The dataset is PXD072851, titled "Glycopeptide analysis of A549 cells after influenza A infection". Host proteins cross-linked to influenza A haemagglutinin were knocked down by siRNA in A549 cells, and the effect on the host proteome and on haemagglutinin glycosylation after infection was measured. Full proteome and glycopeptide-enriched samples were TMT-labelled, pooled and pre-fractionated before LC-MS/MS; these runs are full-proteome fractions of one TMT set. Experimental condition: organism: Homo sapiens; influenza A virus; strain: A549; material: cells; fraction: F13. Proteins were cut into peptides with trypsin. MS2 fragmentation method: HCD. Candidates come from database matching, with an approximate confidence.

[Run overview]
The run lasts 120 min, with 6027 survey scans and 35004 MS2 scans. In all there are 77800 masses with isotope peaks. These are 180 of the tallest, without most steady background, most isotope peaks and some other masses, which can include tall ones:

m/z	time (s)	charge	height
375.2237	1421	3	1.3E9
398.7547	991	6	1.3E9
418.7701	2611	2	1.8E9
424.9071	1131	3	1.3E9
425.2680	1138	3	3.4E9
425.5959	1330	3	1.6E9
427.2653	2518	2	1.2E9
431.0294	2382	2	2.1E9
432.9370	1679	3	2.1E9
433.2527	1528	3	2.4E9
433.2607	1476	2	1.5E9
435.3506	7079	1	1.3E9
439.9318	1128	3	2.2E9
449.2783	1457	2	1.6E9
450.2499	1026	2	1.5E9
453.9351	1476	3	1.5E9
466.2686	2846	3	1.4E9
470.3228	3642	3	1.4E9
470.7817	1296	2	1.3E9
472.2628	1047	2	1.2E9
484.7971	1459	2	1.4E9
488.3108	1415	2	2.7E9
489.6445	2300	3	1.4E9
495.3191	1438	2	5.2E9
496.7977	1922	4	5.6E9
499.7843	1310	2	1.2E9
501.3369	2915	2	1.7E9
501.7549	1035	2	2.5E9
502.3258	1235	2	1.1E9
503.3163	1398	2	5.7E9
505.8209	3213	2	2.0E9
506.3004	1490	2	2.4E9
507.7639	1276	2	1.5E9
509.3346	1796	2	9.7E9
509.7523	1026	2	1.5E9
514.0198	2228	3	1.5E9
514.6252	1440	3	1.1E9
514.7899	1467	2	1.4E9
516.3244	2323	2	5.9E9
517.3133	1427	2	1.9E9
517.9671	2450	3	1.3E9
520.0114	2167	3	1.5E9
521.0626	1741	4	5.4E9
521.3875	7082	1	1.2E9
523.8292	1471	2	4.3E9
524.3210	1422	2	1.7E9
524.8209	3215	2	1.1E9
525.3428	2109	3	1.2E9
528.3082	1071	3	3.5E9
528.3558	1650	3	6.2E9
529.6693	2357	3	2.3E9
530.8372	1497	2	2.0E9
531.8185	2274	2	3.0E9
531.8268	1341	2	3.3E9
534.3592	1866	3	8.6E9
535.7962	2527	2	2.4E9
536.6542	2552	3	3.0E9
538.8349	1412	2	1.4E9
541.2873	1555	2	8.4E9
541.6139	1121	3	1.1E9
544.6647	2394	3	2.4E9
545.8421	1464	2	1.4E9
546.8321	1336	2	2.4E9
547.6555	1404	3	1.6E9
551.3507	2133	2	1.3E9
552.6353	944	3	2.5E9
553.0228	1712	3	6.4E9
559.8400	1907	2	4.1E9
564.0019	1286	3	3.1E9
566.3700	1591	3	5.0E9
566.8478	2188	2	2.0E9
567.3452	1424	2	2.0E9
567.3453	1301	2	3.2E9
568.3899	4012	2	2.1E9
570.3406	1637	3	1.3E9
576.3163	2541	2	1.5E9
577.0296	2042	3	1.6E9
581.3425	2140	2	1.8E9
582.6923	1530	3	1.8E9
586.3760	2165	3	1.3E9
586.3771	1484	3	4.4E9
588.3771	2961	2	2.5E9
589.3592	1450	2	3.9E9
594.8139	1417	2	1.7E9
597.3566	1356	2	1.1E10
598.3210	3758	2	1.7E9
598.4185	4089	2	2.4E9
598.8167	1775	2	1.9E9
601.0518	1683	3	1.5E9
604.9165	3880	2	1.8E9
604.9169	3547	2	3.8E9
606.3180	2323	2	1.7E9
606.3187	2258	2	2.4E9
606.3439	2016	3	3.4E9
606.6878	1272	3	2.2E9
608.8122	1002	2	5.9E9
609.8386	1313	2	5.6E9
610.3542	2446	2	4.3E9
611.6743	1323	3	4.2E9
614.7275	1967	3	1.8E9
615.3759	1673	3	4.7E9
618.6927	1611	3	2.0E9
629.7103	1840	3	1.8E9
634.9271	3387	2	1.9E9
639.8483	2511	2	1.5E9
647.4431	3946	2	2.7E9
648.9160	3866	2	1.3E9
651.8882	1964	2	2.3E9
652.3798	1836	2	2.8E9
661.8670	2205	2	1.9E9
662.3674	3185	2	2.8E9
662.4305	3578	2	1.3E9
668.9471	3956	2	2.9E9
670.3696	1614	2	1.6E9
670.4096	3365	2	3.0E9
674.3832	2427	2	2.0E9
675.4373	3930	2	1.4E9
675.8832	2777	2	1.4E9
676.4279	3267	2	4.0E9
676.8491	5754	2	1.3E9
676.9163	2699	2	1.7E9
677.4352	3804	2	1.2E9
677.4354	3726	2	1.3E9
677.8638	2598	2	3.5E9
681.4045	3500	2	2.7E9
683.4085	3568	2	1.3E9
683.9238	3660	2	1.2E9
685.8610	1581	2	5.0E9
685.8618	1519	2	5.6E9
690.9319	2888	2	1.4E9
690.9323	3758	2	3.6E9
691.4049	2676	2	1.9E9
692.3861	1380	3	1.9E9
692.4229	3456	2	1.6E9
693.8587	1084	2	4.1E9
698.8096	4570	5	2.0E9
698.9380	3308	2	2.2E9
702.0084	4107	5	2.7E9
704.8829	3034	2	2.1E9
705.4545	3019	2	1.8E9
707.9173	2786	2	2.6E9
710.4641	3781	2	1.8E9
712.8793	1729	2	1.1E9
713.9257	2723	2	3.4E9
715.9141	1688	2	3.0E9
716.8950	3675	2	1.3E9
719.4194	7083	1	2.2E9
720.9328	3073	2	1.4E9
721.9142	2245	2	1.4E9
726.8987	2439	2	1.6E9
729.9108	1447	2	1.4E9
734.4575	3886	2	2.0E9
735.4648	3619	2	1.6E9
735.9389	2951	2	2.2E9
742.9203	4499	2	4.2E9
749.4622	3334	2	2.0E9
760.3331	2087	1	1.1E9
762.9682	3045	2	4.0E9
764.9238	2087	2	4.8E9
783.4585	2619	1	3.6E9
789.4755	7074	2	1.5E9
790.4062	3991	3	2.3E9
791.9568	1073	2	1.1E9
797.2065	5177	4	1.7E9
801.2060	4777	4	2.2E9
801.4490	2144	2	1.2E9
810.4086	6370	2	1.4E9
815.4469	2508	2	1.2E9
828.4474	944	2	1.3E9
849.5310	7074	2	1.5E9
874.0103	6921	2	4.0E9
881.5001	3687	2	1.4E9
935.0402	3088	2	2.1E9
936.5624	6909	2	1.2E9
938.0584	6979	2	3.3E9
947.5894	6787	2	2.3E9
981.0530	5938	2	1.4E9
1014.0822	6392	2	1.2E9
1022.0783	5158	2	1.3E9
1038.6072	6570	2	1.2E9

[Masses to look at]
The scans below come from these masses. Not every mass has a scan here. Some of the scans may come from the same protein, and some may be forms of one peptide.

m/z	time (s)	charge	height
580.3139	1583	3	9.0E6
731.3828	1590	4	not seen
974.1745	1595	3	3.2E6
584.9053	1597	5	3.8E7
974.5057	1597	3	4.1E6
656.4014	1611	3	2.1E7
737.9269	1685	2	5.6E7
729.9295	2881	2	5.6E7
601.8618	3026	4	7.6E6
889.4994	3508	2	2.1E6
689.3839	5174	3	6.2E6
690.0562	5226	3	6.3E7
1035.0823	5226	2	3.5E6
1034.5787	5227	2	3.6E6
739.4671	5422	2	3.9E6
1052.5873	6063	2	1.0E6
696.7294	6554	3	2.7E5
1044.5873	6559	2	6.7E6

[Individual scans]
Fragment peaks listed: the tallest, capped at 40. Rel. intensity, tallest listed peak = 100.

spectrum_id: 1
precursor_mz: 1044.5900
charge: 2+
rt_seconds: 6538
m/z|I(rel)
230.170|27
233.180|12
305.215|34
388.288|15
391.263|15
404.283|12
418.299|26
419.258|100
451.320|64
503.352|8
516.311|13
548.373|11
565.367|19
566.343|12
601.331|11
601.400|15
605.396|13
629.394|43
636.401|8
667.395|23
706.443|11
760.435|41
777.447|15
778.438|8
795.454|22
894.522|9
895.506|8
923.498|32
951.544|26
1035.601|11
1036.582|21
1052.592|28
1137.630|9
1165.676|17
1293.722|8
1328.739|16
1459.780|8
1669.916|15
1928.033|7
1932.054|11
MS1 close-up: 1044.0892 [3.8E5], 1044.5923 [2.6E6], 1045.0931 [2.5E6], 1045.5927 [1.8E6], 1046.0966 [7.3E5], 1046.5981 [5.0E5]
ID: (tmtpro)-NPLMYLTGVQTDK(tmtpro)
Est. probability: 99%
From: Integrin alpha-2 (ITGA2, P17301)
Peaks accounted for:
- intact tag, 305.215
- a1, 391.263
- b1, 419.258
- y1, 451.320
- b2, 516.311
- y2, 566.343
- a3, 601.400
- b3, 629.394
- y3, 667.395
- b4, 760.435
- y4-H2O, 777.447
- y4, 795.454
- y5, 894.522
- a5, 895.506
- b5, 923.498
- y6, 951.544
- b6, 1036.582
- y7, 1052.592
- b7, 1137.630
- y8, 1165.676
- b9, 1293.722
- y9, 1328.739
- y10, 1459.780
- y12, 1669.916

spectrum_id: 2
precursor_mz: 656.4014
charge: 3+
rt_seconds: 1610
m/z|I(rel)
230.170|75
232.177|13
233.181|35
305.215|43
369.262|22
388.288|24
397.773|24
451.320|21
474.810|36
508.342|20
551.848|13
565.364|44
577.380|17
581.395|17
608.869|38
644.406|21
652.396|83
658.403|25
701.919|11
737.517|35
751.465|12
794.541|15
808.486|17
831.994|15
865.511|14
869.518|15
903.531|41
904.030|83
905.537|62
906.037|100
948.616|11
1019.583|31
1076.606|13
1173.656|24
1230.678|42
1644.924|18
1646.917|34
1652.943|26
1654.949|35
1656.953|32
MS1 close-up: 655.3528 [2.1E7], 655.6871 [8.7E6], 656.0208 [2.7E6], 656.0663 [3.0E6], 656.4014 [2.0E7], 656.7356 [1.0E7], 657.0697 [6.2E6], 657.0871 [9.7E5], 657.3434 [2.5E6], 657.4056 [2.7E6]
ID: (tmtpro)-K(tmtpro)GPGPGGGVSGGK(tmtpro)
Est. probability: 99%
From: Arf-GAP domain and FG repeat-containing protein 2 (AGFG2, O95081)
Peaks accounted for:
- intact tag, 305.215
- b1 2+, 369.262
- b2 2+, 397.773
- y1, 451.320
- b4 2+, 474.810
- y2, 508.342
- b6 2+, 551.848
- y3, 565.364
- b8 2+, 608.869
- y4, 652.396
- b9 2+, 658.403
- b10 2+, 701.919
- b1, 737.517
- y5, 751.465
- b2, 794.541
- y6, 808.486
- y7, 865.511
- b4, 948.616
- y9, 1019.583
- y10, 1076.606
- y11, 1173.656
- y12, 1230.678

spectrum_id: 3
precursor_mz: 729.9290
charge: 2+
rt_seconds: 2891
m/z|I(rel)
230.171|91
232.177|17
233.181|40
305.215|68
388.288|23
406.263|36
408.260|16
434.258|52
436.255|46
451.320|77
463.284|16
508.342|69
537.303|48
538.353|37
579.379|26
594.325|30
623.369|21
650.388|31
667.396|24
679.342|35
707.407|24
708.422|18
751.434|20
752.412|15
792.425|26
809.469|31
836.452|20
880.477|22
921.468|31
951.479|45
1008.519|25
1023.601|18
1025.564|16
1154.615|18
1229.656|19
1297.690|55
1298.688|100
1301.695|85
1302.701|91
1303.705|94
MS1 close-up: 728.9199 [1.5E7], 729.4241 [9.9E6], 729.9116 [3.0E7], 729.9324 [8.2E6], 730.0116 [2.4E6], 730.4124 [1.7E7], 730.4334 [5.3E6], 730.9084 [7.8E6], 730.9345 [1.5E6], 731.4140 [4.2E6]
ID: (tmtpro)-MTITEQK(tmtpro)
Est. probability: 99%
From: ATP-binding cassette sub-family D member 3 (ABCD3, P28288)
Peaks accounted for:
- intact tag, 305.215
- a1, 408.260
- b1, 436.255
- y1, 451.320
- b2, 537.303
- y2, 579.379
- b3, 650.388
- y3, 708.422
- b4, 751.434
- y4, 809.469
- b5, 880.477
- y6, 1023.601
Probably mixed in: (tmtpro)-EMNLESK(tmtpro), 2+, precursor 729.91. Ions: y2 538.353, y3 667.396, b3 679.342, b4 792.425, b5 921.468, y6 1025.564

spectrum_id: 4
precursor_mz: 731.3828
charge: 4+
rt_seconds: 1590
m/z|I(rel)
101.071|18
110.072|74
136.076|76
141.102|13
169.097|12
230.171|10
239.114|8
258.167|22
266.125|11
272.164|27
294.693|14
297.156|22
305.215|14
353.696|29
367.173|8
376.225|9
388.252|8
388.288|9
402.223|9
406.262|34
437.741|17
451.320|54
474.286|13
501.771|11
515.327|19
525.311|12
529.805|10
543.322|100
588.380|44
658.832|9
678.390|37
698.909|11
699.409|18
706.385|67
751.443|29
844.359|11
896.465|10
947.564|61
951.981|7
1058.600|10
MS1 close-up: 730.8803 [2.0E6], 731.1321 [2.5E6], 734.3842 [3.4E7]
ID: (tmtpro)-THYPAQQGEYQTHQPVYHK(tmtpro) selected as M+2
Est. probability: 98%
From: BAG family molecular chaperone regulator 3 (BAG3, O95817)
Peaks accounted for:
- imm(Q), 101.071
- imm(H), 110.072
- imm(Y), 136.076
- int. PA-CO, 141.102
- int. PA, 169.097
- int. TH, 239.114
- int. HQ, 266.125
- b2 2+, 272.164
- y2 2+, 294.693
- int. PAQ, 297.156
- intact tag, 305.215
- b3 2+, 353.696
- int. QTH, 367.173
- y3 2+, 376.225
- b4 2+, 402.223
- b1, 406.262
- b5 2+, 437.741
- y1, 451.320
- y5 2+, 474.286
- b6 2+, 501.771
- a2, 515.327
- b2-H2O, 525.311
- y6-NH3 2+, 529.805
- b2, 543.322
- y2, 588.380
- b9 2+, 658.832
- a3, 678.390
- b3, 706.385
- y3, 751.443
- y5, 947.564
- y6-NH3, 1058.600

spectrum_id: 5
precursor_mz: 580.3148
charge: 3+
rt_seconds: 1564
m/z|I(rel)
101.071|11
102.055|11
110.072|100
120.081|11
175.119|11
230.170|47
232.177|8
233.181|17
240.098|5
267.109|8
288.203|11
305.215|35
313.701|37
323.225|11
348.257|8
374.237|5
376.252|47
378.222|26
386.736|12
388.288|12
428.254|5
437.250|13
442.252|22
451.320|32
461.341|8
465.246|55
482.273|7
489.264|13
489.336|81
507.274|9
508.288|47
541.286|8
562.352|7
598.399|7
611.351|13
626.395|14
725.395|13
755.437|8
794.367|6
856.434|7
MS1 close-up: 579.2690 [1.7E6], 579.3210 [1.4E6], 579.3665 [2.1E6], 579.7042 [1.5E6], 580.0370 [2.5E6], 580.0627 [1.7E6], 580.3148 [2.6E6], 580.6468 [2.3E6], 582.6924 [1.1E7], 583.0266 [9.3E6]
ID: (tmtpro)-AIHEQMNC(cam)K(tmtpro)
Est. probability: 99%
From: RanBP-type and C3HC4-type zinc finger-containing protein 1 (RBCK1, Q9BYM8)
Peaks accounted for:
- imm(Q), 101.071
- imm(E), 102.055
- imm(H), 110.072
- int. HE, 267.109
- intact tag, 305.215
- b3 2+, 313.701
- a1, 348.257
- b1, 376.252
- b4 2+, 378.222
- b5 2+, 442.252
- y1, 451.320
- a2, 461.341
- b2, 489.336
- a3, 598.399
- y2, 611.351
- b3, 626.395
- y3, 725.395
- b4, 755.437
- y4, 856.434

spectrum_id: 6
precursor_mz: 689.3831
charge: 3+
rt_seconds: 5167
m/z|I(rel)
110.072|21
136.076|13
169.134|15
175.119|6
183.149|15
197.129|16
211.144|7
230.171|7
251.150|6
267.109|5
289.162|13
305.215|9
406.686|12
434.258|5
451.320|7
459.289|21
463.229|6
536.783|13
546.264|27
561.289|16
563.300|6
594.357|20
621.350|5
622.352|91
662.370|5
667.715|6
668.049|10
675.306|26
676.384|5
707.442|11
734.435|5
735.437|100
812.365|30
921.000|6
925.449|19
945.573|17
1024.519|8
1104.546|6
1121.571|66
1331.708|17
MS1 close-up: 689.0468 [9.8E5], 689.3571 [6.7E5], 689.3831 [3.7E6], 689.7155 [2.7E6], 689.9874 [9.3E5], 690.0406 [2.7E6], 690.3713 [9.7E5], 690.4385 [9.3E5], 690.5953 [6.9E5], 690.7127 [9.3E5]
ID: (tmtpro)-PGYIPIPVLHEGAENR
Est. probability: 99%
From: BAG family molecular chaperone regulator 3 (BAG3, O95817)
Peaks accounted for:
- imm(H), 110.072
- imm(Y), 136.076
- int. PV-CO, 169.134
- y1, 175.119
- int. IP-CO, 183.149
- int. PV, 197.129
- int. IP, 211.144
- int. LH, 251.150
- int. HE, 267.109
- y2, 289.162
- intact tag, 305.215
- y7 2+, 406.686
- b2, 459.289
- y8 2+, 463.229
- y5, 546.264
- y10 2+, 561.289
- a3, 594.357
- b3, 622.352
- y6, 675.306
- a4, 707.442
- b4, 735.437
- y7, 812.365
- y8, 925.449
- b6, 945.573
- y9, 1024.519
- y10-NH3, 1104.546
- y10, 1121.571
- y12, 1331.708

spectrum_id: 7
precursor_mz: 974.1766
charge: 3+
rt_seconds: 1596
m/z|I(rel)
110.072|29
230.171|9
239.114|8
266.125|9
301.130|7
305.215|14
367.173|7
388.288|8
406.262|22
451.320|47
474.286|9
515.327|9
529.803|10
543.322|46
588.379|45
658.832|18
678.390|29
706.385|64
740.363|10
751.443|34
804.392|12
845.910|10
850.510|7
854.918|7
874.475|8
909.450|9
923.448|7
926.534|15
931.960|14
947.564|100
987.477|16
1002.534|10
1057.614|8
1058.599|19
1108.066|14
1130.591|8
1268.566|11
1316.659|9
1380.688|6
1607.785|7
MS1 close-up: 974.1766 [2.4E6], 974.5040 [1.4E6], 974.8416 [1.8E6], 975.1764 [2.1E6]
ID: (tmtpro)-THYPAQQGEYQTHQPVYHK(tmtpro)
Est. probability: 99%
From: BAG family molecular chaperone regulator 3 (BAG3, O95817)
Peaks accounted for:
- imm(H), 110.072
- int. TH, 239.114
- int. HQ, 266.125
- int. HY, 301.130
- intact tag, 305.215
- int. QTH, 367.173
- b1, 406.262
- y1, 451.320
- y5 2+, 474.286
- a2, 515.327
- y6-NH3 2+, 529.803
- b2, 543.322
- y2, 588.379
- b9 2+, 658.832
- a3, 678.390
- b3, 706.385
- b10 2+, 740.363
- y3, 751.443
- b11 2+, 804.392
- b12-H2O 2+, 845.910
- y4, 850.510
- b12 2+, 854.918
- b5, 874.475
- b13 2+, 923.448
- y5, 947.564
- b14 2+, 987.477
- b6, 1002.534
- y6-NH3, 1058.599
- y16 2+, 1108.066
- b7, 1130.591
- b9, 1316.659
- b11, 1607.785

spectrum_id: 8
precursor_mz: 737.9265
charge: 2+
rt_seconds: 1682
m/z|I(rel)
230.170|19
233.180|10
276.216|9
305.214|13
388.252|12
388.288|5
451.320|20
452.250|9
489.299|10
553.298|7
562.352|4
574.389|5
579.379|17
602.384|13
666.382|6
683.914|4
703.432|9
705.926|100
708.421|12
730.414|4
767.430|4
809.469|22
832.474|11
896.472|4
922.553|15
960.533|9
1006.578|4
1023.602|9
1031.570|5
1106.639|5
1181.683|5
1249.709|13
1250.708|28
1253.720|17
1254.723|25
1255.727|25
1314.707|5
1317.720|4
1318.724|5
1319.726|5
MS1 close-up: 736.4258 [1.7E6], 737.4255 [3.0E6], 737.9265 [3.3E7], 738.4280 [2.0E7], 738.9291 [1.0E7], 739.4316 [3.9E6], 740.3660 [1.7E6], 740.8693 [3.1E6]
Compared with scan 3, the neutral mass is about 16.00 Da heavier. Recurring here: scan 3's y1, y2, y3, y4 and y6. Moved by the same mass: scan 3's b1 to 452.250, b2 to 553.298, b3 to 666.382, b4 to 767.430, b5 to 896.472.
ID: (tmtpro)-M(ox)TITEQK(tmtpro)
Est. probability: 99%
From: ATP-binding cassette sub-family D member 3 (ABCD3, P28288)
Peaks accounted for:
- intact tag, 305.214
- y1, 451.320
- b1, 452.250
- b2-CH4SO, 489.299
- b2, 553.298
- y2-NH3, 562.352
- y2, 579.379
- b3-CH4SO, 602.384
- b3, 666.382
- b4-CH4SO, 703.432
- prec-CH4SO 2+, 705.926
- y3, 708.421
- b4, 767.430
- y4, 809.469
- b5-CH4SO, 832.474
- b5, 896.472
- y5, 922.553
- b6-CH4SO, 960.533
- y6-NH3, 1006.578
- y6, 1023.602

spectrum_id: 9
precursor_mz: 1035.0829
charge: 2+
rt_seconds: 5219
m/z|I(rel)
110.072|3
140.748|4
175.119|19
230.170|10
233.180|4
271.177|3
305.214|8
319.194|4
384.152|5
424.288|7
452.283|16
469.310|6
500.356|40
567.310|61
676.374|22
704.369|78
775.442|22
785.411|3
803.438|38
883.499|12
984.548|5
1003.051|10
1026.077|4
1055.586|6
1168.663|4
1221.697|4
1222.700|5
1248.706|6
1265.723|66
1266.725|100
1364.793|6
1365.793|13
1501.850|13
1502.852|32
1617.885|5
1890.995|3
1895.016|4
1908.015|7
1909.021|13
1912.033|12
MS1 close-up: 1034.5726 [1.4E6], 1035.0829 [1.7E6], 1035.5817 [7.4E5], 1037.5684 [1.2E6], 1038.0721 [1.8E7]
ID: (tmtpro)-FDHVPLATPNGDVLIR selected as M+1
Est. probability: 99%
From: ATP-binding cassette sub-family D member 3 (ABCD3, P28288)
Peaks accounted for:
- imm(H), 110.072
- y1, 175.119
- y2-NH3, 271.177
- intact tag, 305.214
- int. PNGD, 384.152
- a1, 424.288
- b1, 452.283
- y4, 500.356
- b2, 567.310
- a3, 676.374
- b3, 704.369
- a4, 775.442
- b4, 803.438
- y8, 883.499
- y9, 984.548
- y10, 1055.586
- y11, 1168.663
- y12-NH3, 1248.706
- y12, 1265.723
- y12 13C, 1266.725
- y13, 1364.793
- y13 13C, 1365.793
- y14, 1501.850
- y14 13C, 1502.852

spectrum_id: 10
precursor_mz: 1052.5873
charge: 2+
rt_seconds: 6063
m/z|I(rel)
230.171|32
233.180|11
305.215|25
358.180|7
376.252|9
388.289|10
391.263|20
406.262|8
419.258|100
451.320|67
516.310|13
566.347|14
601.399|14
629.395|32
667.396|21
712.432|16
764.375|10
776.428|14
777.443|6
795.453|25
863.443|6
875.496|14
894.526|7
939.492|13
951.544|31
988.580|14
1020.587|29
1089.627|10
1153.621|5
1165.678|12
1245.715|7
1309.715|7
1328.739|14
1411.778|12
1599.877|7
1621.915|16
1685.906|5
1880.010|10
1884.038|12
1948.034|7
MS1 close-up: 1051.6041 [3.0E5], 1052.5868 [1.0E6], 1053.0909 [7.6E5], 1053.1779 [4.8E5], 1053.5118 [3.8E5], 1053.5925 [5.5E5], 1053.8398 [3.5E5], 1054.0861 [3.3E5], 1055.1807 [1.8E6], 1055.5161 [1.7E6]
Compared with scan 1, the neutral mass is about 15.99 Da heavier. The peaks in common include that scan's y1, y2, y3, y4, y5, y6, y8 and y9. Shifted by that mass: that scan's b4 to 776.428, b5 to 939.492, b7 to 1153.621, b9 to 1309.715, y12 to 1685.906.
ID: (tmtpro)-NPLM(ox)YLTGVQTDK(tmtpro)
Est. probability: 99%
From: Integrin alpha-2 (ITGA2, P17301)
Peaks accounted for:
- intact tag, 305.215
- int. PLM(ox), 358.180
- a1, 391.263
- b1, 419.258
- y1, 451.320
- b2, 516.310
- y2, 566.347
- a3, 601.399
- b3, 629.395
- y3, 667.396
- b4-CH4SO, 712.432
- b4, 776.428
- y4-H2O, 777.443
- y4, 795.453
- b5-CH4SO, 875.496
- y5, 894.526
- b5, 939.492
- y6, 951.544
- b6-CH4SO, 988.580
- prec-CH4SO 2+, 1020.587
- b7-CH4SO, 1089.627
- b7, 1153.621
- y8, 1165.678
- b9-CH4SO, 1245.715
- b9, 1309.715
- y9, 1328.739
- y10-CH4SO, 1411.778
- y12-CH4SO, 1621.915
- y12, 1685.906

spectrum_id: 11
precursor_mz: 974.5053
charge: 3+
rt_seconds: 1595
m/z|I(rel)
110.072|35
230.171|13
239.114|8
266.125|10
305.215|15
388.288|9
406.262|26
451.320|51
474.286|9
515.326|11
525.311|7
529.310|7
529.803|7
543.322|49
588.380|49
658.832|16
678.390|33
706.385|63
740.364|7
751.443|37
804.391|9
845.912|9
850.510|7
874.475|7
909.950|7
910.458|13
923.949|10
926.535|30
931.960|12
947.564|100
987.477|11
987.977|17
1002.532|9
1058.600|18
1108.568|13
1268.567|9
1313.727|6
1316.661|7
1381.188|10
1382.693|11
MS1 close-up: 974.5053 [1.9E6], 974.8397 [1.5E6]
ID: (tmtpro)-THYPAQQGEYQTHQPVYHK(tmtpro) selected as M+1
Est. probability: 98%
From: BAG family molecular chaperone regulator 3 (BAG3, O95817)
Peaks accounted for:
- imm(H), 110.072
- int. TH, 239.114
- int. HQ, 266.125
- intact tag, 305.215
- b1, 406.262
- y1, 451.320
- y5 2+, 474.286
- a2, 515.326
- b2-H2O, 525.311
- y6-NH3 2+, 529.803
- b2, 543.322
- y2, 588.380
- b9 2+, 658.832
- a3, 678.390
- b3, 706.385
- b10 2+, 740.364
- y3, 751.443
- b11 2+, 804.391
- b12-H2O 2+, 845.912
- y4, 850.510
- b5, 874.475
- y5, 947.564
- b14 2+, 987.477
- b14 2+ 13C, 987.977
- b6, 1002.532
- y6-NH3, 1058.600
- y8, 1313.727
- b9, 1316.661

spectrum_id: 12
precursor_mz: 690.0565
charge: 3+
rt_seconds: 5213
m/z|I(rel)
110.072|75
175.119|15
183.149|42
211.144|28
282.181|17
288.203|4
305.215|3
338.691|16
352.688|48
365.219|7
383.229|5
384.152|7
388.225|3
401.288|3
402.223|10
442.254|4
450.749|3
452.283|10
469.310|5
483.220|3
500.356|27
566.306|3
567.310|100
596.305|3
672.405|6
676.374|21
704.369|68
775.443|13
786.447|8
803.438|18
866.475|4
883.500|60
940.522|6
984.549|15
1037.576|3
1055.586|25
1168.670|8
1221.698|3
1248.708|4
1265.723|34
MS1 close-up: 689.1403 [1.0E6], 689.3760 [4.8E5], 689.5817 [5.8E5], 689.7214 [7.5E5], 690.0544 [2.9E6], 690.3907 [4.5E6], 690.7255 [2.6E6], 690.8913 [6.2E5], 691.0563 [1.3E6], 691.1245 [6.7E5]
ID: (tmtpro)-FDHVPLATPNGDVLIR
Est. probability: 99%
From: ATP-binding cassette sub-family D member 3 (ABCD3, P28288)
Peaks accounted for:
- imm(H), 110.072
- y1, 175.119
- int. PL-CO, 183.149
- int. PL, 211.144
- int. PLA, 282.181
- y2, 288.203
- intact tag, 305.215
- b3 2+, 352.688
- int. PLAT, 383.229
- int. PNGD, 384.152
- y3, 401.288
- b4 2+, 402.223
- y8 2+, 442.254
- b5 2+, 450.749
- b1, 452.283
- int. PNGDV, 483.220
- y4, 500.356
- b2, 567.310
- int. PNGDVL, 596.305
- y6, 672.405
- a3, 676.374
- b3, 704.369
- a4, 775.443
- y7, 786.447
- b4, 803.438
- y8-NH3, 866.475
- y8, 883.500
- y9, 984.549
- y10-H2O, 1037.576
- y10, 1055.586
- y11, 1168.670
- y12, 1265.723

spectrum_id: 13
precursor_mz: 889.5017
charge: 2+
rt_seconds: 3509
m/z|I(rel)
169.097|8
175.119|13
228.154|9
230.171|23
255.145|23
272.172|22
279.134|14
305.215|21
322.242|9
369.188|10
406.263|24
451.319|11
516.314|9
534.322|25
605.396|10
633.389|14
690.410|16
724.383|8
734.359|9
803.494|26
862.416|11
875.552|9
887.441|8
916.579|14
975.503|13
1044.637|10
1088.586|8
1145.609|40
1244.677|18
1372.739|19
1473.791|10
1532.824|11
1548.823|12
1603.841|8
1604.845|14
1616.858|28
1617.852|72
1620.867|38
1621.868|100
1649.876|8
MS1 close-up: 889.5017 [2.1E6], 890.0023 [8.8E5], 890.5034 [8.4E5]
ID: (tmtpro)-TQVGLIQYANNPR
Est. probability: 99%
From: Integrin alpha-2 (ITGA2, P17301)
Peaks accounted for:
- y1, 175.119
- y2-NH3, 255.145
- y2, 272.172
- intact tag, 305.215
- y3-NH3, 369.188
- b1, 406.263
- b2-H2O, 516.314
- b2, 534.322
- a3, 605.396
- b3, 633.389
- b4, 690.410
- y6, 734.359
- b5, 803.494
- y7, 862.416
- b6, 916.579
- y8, 975.503
- b7, 1044.637
- y9, 1088.586
- y10, 1145.609
- y11, 1244.677
- y12, 1372.739

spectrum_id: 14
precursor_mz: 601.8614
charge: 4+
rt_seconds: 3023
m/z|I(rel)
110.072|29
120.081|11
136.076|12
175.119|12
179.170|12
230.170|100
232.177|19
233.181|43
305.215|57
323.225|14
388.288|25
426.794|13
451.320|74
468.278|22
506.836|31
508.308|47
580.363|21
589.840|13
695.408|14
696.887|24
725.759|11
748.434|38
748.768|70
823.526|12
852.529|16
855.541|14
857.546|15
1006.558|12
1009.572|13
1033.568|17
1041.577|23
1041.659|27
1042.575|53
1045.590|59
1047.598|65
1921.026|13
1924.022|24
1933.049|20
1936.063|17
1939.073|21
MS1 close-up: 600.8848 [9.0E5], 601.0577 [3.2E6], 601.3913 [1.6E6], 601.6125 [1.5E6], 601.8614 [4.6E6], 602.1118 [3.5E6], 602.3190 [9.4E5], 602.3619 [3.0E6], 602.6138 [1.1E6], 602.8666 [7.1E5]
ID: (tmtpro)-YK(tmtpro)DYVDK(tmtpro)EK(tmtpro)
Est. probability: 99%
From: G patch domain-containing protein 8 (GPATCH8, Q9UKJ3)
Peaks accounted for:
- imm(Y), 136.076
- intact tag, 305.215
- y1, 451.320
- b1, 468.278
- y3 2+, 506.836
- b3 2+, 508.308
- y2, 580.363
- b4 2+, 589.840
- b6 2+, 696.887

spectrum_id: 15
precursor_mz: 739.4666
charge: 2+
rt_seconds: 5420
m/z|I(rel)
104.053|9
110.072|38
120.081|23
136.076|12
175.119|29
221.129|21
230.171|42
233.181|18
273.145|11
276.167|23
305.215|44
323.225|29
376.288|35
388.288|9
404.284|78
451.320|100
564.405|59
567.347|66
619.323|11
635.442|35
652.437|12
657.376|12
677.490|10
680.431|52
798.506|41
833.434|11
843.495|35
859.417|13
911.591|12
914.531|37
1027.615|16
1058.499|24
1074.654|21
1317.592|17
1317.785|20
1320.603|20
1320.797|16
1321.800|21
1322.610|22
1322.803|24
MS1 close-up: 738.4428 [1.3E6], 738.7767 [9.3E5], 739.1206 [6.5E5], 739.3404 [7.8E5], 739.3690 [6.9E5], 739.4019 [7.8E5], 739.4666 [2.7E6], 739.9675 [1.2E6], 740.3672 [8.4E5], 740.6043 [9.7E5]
ID: (tmtpro)-VYIYALK(tmtpro)
Est. probability: 99%
From: Exostosin-2 (EXT2, Q93063)
Peaks accounted for:
- imm(Y), 136.076
- intact tag, 305.215
- a1, 376.288
- b1, 404.284
- y1, 451.320
- y2, 564.405
- b2, 567.347
- y3, 635.442
- a3, 652.437
- b3, 680.431
- y4, 798.506
- b4, 843.495
- y5, 911.591
- b5, 914.531
- b6, 1027.615
- y6, 1074.654

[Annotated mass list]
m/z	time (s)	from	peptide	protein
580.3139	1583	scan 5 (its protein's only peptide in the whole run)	(tmtpro)-AIHEQMNC(cam)K(tmtpro)	RBCK1 (rests on one peptide)
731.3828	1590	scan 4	(tmtpro)-THYPAQQGEYQTHQPVYHK(tmtpro) selected as M+2	BAG3
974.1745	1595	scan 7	(tmtpro)-THYPAQQGEYQTHQPVYHK(tmtpro)	BAG3
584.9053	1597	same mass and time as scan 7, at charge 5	(tmtpro)-THYPAQQGEYQTHQPVYHK(tmtpro)	BAG3
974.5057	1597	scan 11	(tmtpro)-THYPAQQGEYQTHQPVYHK(tmtpro) selected as M+1	BAG3
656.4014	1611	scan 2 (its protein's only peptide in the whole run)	(tmtpro)-K(tmtpro)GPGPGGGVSGGK(tmtpro)	AGFG2 (rests on one peptide)
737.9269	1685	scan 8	(tmtpro)-M(ox)TITEQK(tmtpro)	ABCD3
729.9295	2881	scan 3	(tmtpro)-MTITEQK(tmtpro)	ABCD3
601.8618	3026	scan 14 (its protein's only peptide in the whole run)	(tmtpro)-YK(tmtpro)DYVDK(tmtpro)EK(tmtpro)	GPATCH8 (rests on one peptide)
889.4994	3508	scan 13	(tmtpro)-TQVGLIQYANNPR	ITGA2
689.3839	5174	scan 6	(tmtpro)-PGYIPIPVLHEGAENR	BAG3
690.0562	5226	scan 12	(tmtpro)-FDHVPLATPNGDVLIR	ABCD3
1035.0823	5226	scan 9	(tmtpro)-FDHVPLATPNGDVLIR selected as M+1	ABCD3
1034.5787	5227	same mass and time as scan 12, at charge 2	(tmtpro)-FDHVPLATPNGDVLIR	ABCD3
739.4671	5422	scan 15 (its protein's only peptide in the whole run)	(tmtpro)-VYIYALK(tmtpro)	EXT2 (rests on one peptide)
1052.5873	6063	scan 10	(tmtpro)-NPLM(ox)YLTGVQTDK(tmtpro)	ITGA2
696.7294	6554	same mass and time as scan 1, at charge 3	(tmtpro)-NPLMYLTGVQTDK(tmtpro)	ITGA2
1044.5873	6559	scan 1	(tmtpro)-NPLMYLTGVQTDK(tmtpro)	ITGA2

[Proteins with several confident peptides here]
- Scans 1, 10 and 13: 2 peptides of Integrin alpha-2 (ITGA2, P17301). These scans cover residues 209-221 and 1001-1013 of its 1181 residues.
- Scans 3, 8, 9 and 12: 2 peptides of ATP-binding cassette sub-family D member 3 (ABCD3, P28288). These scans cover residues 254-260 and 442-457 of its 659 residues.
- Scans 4, 6, 7 and 11: 2 peptides of BAG family molecular chaperone regulator 3 (BAG3, O95817). These scans cover residues 91-106 and 231-249 of its 575 residues.